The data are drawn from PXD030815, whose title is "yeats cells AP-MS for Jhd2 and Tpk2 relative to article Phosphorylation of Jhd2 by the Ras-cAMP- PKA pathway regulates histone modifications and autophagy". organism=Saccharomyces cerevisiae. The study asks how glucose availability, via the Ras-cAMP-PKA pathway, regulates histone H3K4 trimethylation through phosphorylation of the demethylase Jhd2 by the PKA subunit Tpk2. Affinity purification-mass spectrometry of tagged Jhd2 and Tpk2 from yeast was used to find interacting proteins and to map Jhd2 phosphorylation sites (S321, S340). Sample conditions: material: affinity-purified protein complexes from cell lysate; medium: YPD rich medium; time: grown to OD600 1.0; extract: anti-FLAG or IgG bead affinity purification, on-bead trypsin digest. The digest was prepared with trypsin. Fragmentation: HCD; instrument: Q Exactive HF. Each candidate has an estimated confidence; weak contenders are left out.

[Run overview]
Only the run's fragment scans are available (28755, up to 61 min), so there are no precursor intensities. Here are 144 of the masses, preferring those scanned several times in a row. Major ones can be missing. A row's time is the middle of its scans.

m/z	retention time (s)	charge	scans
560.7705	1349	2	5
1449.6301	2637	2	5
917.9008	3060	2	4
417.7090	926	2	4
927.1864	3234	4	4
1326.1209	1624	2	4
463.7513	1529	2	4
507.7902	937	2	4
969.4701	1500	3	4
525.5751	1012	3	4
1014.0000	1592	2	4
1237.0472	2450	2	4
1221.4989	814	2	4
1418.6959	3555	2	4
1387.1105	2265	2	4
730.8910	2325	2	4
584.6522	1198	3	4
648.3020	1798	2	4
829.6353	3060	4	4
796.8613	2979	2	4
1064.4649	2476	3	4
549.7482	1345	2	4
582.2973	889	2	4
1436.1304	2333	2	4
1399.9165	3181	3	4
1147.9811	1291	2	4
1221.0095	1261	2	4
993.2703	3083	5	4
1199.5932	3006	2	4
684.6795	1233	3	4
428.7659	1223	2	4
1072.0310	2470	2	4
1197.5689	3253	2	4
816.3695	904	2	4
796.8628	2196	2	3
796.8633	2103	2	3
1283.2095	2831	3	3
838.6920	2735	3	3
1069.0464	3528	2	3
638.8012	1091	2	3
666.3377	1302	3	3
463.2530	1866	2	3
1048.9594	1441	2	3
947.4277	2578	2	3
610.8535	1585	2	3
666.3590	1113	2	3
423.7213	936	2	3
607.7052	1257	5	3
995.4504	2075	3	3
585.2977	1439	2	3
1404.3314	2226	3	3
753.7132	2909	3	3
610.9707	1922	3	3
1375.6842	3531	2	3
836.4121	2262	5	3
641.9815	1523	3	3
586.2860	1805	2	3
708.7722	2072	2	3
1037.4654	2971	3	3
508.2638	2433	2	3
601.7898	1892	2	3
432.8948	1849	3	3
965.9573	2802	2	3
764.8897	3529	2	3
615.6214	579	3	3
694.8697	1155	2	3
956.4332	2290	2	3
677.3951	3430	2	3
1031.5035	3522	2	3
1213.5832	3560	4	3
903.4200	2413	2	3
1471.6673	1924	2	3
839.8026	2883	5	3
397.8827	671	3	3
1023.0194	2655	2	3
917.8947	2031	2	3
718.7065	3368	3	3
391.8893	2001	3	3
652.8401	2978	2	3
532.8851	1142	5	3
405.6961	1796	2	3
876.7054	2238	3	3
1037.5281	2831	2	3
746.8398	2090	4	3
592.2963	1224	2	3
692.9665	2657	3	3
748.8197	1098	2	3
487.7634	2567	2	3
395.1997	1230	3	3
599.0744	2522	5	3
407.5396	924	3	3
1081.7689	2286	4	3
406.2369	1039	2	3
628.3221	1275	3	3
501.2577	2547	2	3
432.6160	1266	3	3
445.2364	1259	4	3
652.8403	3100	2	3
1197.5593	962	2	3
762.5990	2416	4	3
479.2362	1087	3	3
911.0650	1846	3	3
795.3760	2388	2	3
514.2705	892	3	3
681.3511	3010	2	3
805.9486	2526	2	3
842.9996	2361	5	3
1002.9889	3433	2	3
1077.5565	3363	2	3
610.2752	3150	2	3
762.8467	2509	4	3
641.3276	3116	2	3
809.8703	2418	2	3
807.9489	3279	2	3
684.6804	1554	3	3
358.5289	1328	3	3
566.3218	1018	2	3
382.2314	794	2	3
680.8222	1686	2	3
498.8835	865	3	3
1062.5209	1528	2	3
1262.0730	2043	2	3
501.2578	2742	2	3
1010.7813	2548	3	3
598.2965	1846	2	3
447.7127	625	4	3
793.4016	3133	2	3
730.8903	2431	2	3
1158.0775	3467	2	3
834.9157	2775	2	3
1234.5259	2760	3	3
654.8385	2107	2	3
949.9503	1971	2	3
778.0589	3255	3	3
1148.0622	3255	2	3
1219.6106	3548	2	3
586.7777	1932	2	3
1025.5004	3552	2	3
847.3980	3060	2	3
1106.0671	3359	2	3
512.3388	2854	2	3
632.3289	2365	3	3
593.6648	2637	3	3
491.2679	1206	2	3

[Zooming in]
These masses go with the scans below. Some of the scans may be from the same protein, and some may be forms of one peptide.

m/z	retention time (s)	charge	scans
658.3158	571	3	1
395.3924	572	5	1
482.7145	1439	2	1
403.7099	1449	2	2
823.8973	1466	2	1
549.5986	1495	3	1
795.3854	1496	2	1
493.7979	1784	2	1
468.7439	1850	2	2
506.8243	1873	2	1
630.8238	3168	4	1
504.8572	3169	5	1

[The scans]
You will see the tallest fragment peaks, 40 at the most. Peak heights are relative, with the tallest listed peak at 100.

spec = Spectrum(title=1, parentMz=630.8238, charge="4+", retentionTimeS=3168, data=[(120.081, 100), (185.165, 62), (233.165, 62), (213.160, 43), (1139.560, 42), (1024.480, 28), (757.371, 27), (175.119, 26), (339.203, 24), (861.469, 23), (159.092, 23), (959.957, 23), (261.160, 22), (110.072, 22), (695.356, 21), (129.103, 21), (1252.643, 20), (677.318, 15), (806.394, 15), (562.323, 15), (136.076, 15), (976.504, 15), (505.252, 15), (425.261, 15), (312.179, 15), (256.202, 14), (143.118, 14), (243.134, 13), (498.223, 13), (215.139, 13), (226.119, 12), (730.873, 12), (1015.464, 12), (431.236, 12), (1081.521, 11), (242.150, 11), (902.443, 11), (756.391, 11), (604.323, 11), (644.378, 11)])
ID: VLFLEDDDLAHIYDGELHIHR - probable
Matched peaks: H immonium (110.072); F immonium (120.081); Y immonium (136.076); y1 (175.119); a2 (185.165); b2 (213.160); internal-LE-CO (215.139); internal-LF-CO (233.165); internal-LE (243.134); internal-LF (261.160); y2 (312.179); y3 (425.261); y7²⁺ (431.236); y4 (562.323); y11²⁺ (695.356); y12²⁺ (730.873); y7 (861.469); y15²⁺ (902.443); y16²⁺ (959.957); y8 (976.504); y17-H2O²⁺ (1015.464); y17²⁺ (1024.480); y9 (1139.560); y10 (1252.643)

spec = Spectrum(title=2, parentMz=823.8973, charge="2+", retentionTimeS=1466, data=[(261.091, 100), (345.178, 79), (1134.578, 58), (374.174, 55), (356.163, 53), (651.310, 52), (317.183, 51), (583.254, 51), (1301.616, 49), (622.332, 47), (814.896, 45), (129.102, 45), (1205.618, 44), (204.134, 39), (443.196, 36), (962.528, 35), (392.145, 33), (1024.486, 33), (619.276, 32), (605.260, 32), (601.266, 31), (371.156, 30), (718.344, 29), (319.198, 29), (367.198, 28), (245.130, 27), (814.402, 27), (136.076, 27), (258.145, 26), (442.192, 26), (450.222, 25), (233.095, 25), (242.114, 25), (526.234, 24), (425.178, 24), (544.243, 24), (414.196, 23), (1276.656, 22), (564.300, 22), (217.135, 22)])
ID: FPTPVSH[Carbamidomethyl]NDDLYGK - unlikely; else FPTPVSHNDD[Carbamidomethyl]LYGK - unlikely; else FPTPVSHND[Carbamidomethyl]DLYGK - unlikely
Too few site-determining ions to place the modification firmly.
Matched peaks under the best match: y1-H2O (129.102); Y immonium (136.076); y2 (204.134); a2 (217.135); b2 (245.130); y3 (367.198); y9-H2O²⁺ (544.243); y11²⁺ (651.310); parent-H2O²⁺ (814.896); y11 (1301.616)

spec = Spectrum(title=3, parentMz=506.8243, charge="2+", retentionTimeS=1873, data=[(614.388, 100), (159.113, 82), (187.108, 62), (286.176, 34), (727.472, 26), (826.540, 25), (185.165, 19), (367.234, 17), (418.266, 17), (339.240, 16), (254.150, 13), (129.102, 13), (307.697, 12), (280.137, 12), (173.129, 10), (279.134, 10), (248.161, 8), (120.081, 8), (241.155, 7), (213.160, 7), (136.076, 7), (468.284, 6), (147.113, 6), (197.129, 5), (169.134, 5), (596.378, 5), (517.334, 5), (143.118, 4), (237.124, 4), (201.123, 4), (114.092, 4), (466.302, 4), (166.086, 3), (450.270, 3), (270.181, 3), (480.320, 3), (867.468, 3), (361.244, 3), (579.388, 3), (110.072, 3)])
ID: SVVIPVGITK - confident
Matched peaks: y1-H2O (129.102); y1 (147.113); a2 (159.113); internal-PV-CO (169.134); internal-VI-CO (185.165); b2 (187.108); internal-PV (197.129); internal-VI (213.160); y2 (248.161); internal-PVG (254.150); internal-VGI (270.181); b3 (286.176); y6²⁺ (307.697); y3 (361.244); internal-IPVG (367.234); y4 (418.266); internal-PVGIT (468.284); y5 (517.334); y6-H2O (596.378); y6 (614.388); y7 (727.472); y8 (826.540)

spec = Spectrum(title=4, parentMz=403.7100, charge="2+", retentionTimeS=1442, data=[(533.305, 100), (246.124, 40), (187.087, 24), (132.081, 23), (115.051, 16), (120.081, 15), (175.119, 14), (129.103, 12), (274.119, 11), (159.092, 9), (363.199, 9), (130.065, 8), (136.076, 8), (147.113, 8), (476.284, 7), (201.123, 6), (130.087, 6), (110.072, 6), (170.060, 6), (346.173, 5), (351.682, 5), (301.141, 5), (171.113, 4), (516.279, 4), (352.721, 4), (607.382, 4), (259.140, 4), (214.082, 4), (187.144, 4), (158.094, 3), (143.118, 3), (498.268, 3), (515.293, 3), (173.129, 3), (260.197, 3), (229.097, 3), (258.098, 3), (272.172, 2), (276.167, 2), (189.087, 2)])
ID: SWGLSTR - confident
Matched peaks: internal-GL-CO (143.118); y1-NH3 (158.094); W immonium (159.092); internal-GL (171.113); internal-LS-CO (173.129); y1 (175.119); internal-ST (189.087); internal-LS (201.123); a2 (246.124); y2-NH3 (259.140); b2 (274.119); y2 (276.167); y3-NH3 (346.173); y6-NH3²⁺ (351.682); y3 (363.199); y4 (476.284); y5-H2O (515.293); y5-NH3 (516.279); y5 (533.305)

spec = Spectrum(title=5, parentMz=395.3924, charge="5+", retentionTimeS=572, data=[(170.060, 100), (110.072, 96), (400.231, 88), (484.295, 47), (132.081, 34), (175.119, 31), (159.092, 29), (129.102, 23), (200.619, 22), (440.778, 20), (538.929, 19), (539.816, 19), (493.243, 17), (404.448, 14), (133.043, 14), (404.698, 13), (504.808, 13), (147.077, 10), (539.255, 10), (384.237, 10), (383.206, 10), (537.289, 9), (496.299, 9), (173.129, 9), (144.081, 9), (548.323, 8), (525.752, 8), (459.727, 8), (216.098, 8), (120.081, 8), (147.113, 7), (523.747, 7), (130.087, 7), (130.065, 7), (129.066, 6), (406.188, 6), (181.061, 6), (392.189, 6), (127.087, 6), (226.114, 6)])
ID: WATHGRPEQVNC[Carbamidomethyl]HPQR - probable
Matched peaks: H immonium (110.072); C(cam) immonium (133.043); W immonium (159.092); y1 (175.119); y3²⁺ (200.619); y3-NH3 (383.206); y3 (400.231); y6²⁺ (406.188); y12³⁺ (493.243); b9-NH3²⁺ (523.747); y4 (537.289); y13³⁺ (538.929)

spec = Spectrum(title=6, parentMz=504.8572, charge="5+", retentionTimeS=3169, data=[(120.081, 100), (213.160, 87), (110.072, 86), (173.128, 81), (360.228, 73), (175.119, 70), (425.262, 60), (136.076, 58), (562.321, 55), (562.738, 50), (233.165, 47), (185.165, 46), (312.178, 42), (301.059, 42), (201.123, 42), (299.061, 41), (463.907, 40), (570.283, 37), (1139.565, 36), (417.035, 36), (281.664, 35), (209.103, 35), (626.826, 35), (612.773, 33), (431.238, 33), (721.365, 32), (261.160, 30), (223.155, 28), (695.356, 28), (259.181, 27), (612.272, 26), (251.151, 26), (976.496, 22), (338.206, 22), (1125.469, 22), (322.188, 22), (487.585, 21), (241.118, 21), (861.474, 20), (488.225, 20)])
The same neutral mass as scan 1, in a different charge state and at about the same time. The peaks in common include that scan's y2, y3, y4, y7, y7²⁺, y8, y9 and y11²⁺.
ID: VLFLEDDDLAHIYDGELHIHR - confident
Matched peaks: H immonium (110.072); F immonium (120.081); Y immonium (136.076); y1 (175.119); a2 (185.165); internal-AH (209.103); b2 (213.160); internal-HI-CO (223.155); internal-LF-CO (233.165); internal-HI (251.151); internal-LF (261.160); y4²⁺ (281.664); y2 (312.178); internal-LAH (322.188); y5²⁺ (338.206); b3 (360.228); y3 (425.262); y7²⁺ (431.238); y11³⁺ (463.907); y12³⁺ (487.585); y4 (562.321); y9²⁺ (570.283); y10²⁺ (626.826); y11²⁺ (695.356); y7 (861.474); y8 (976.496); y9 (1139.565)

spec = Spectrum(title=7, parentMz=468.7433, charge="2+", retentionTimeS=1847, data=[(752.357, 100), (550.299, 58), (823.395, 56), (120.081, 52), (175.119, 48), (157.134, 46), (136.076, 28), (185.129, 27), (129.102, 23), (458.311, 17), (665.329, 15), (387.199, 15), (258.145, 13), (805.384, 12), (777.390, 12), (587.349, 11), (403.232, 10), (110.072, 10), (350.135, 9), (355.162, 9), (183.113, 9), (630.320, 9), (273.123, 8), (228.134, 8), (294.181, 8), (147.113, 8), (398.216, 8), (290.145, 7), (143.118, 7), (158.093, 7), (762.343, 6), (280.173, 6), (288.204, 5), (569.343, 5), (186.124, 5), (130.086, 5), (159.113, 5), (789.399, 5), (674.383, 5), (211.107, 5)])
ID: LASDFLDR - confident
Matched peaks: F immonium (120.081); a2 (157.134); y1-NH3 (158.093); y1 (175.119); b2 (185.129); y2-NH3 (273.123); y2 (290.145); internal-SDF (350.135); y3 (403.232); y4 (550.299); y5 (665.329); y6 (752.357); y7-H2O (805.384); y7 (823.395)

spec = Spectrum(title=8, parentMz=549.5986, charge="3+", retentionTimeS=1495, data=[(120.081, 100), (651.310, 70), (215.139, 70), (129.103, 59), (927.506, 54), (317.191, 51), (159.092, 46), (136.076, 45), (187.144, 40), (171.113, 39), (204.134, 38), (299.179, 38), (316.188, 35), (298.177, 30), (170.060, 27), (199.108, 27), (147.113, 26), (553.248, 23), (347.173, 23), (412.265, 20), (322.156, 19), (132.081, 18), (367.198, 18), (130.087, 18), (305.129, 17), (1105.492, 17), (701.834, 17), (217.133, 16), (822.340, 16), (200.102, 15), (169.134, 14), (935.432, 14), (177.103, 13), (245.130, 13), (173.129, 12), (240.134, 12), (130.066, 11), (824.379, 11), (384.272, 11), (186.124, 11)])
ID: FPTPVSH[Carbamidomethyl]NDDLYGK - likely
Matched peaks: F immonium (120.081); y1-H2O (129.103); y1-NH3 (130.087); Y immonium (136.076); y1 (147.113); y2-H2O (186.124); y2 (204.134); a2 (217.133); b2 (245.130); internal-TPV (298.177); y3 (367.198); y9²⁺ (553.248); y11²⁺ (651.310); y12²⁺ (701.834); y7 (824.379); y9 (1105.492)

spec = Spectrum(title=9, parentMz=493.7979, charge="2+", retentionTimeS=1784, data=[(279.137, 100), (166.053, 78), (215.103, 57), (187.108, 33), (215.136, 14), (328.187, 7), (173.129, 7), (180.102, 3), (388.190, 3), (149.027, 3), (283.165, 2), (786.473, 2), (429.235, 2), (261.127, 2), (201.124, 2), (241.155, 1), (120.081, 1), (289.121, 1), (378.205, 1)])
ID: unknown

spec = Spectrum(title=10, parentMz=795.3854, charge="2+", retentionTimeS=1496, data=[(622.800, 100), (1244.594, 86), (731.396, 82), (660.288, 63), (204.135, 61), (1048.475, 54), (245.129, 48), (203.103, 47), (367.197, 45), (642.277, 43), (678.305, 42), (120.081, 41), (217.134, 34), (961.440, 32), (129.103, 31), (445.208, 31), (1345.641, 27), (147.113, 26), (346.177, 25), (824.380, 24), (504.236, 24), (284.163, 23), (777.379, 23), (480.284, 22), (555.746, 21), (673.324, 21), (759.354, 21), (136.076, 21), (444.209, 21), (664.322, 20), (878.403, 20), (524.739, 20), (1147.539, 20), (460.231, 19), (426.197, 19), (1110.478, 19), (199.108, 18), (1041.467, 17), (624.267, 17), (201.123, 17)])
ID: FPTPVSHNDDLYGK - confident
Matched peaks: F immonium (120.081); y1-H2O (129.103); Y immonium (136.076); y1 (147.113); internal-PT (199.108); y2 (204.135); a2 (217.134); b2 (245.129); internal-PVS (284.163); b3 (346.177); y3 (367.197); y4 (480.284); y9²⁺ (524.739); b10²⁺ (555.746); y11²⁺ (622.800); y12-H2O²⁺ (664.322); y12²⁺ (673.324); y7 (824.380); y8 (961.440); y9 (1048.475); b10 (1110.478); y10 (1147.539); y11 (1244.594); y12 (1345.641)

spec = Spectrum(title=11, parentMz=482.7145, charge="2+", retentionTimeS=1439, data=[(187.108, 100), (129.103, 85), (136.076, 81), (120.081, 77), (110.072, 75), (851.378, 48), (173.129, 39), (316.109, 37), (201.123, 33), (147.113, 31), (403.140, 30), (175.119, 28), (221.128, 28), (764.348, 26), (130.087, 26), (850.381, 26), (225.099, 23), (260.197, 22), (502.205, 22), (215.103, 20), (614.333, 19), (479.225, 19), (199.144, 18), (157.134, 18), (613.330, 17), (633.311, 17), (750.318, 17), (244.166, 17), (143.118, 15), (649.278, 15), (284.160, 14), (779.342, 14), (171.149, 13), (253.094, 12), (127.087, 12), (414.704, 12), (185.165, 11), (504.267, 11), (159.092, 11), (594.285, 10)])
ID: DVTFVSHC[Carbamidomethyl] - confident
Matched peaks: H immonium (110.072); F immonium (120.081); a2 (187.108); b2 (215.103); y2 (316.109); y3 (403.140); y4 (502.205); y5 (649.278); y6 (750.318)

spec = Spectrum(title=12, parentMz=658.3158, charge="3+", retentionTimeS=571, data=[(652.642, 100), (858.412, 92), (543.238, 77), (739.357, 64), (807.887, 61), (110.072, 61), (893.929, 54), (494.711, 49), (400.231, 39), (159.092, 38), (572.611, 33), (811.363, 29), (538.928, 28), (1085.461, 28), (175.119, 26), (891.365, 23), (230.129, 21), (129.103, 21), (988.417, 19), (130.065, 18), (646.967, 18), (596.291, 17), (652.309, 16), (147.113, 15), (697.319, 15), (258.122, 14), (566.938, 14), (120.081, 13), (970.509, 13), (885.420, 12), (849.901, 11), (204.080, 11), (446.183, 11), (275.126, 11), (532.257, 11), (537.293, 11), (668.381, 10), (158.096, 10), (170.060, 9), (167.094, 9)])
The same neutral mass as scan 5, at another charge and at about the same time. The peaks in common include that scan's y1, y3, y4 and y13³⁺.
ID: WATHGRPEQVNC[Carbamidomethyl]HPQR - confident
Matched peaks: H immonium (110.072); W immonium (159.092); y1 (175.119); a2 (230.129); b2 (258.122); y3 (400.231); b9²⁺ (532.257); y4 (537.293); y13³⁺ (538.928); y14³⁺ (572.611); y15³⁺ (596.291); parent-H2O³⁺ (652.309); parent-NH3³⁺ (652.642); y5 (697.319); y12²⁺ (739.357); y13²⁺ (807.887); y6 (811.363); y14-NH3²⁺ (849.901); y14²⁺ (858.412); y15-NH3²⁺ (885.420); y15²⁺ (893.929)

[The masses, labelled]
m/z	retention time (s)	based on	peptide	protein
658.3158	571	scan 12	WATHGRPEQVNC[Carbamidomethyl]HPQR	GFA1
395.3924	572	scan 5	WATHGRPEQVNC[Carbamidomethyl]HPQR	GFA1
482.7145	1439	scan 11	DVTFVSHC[Carbamidomethyl]	GFA1
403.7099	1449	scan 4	SWGLSTR	YHR020W
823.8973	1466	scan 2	FPTPVSH[Carbamidomethyl]NDDLYGK (only a guess)	RPL1A, if the peptide is right
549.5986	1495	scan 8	FPTPVSH[Carbamidomethyl]NDDLYGK (uncertain)	RPL1A, if the peptide is right
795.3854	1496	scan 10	FPTPVSHNDDLYGK	RPL1A
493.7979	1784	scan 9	no label	-
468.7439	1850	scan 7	LASDFLDR	GFA1
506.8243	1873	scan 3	SVVIPVGITK	YHR020W
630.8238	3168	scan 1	VLFLEDDDLAHIYDGELHIHR	GFA1
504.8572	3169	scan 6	VLFLEDDDLAHIYDGELHIHR	GFA1

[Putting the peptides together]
- Scans 1, 5, 6, 7, 11 and 12: 4 peptides of Glutamine--fructose-6-phosphate aminotransferase [isomerizing] (GFA1, P14742). These scans cover residues 74-81, 88-103, 304-324 and 431-438 of its 717 residues.
- Scans 3 and 4: 2 peptides of Putative proline--tRNA ligase YHR020W (YHR020W, P38708). These scans cover residues 444-450 and 476-485 of its 688 residues.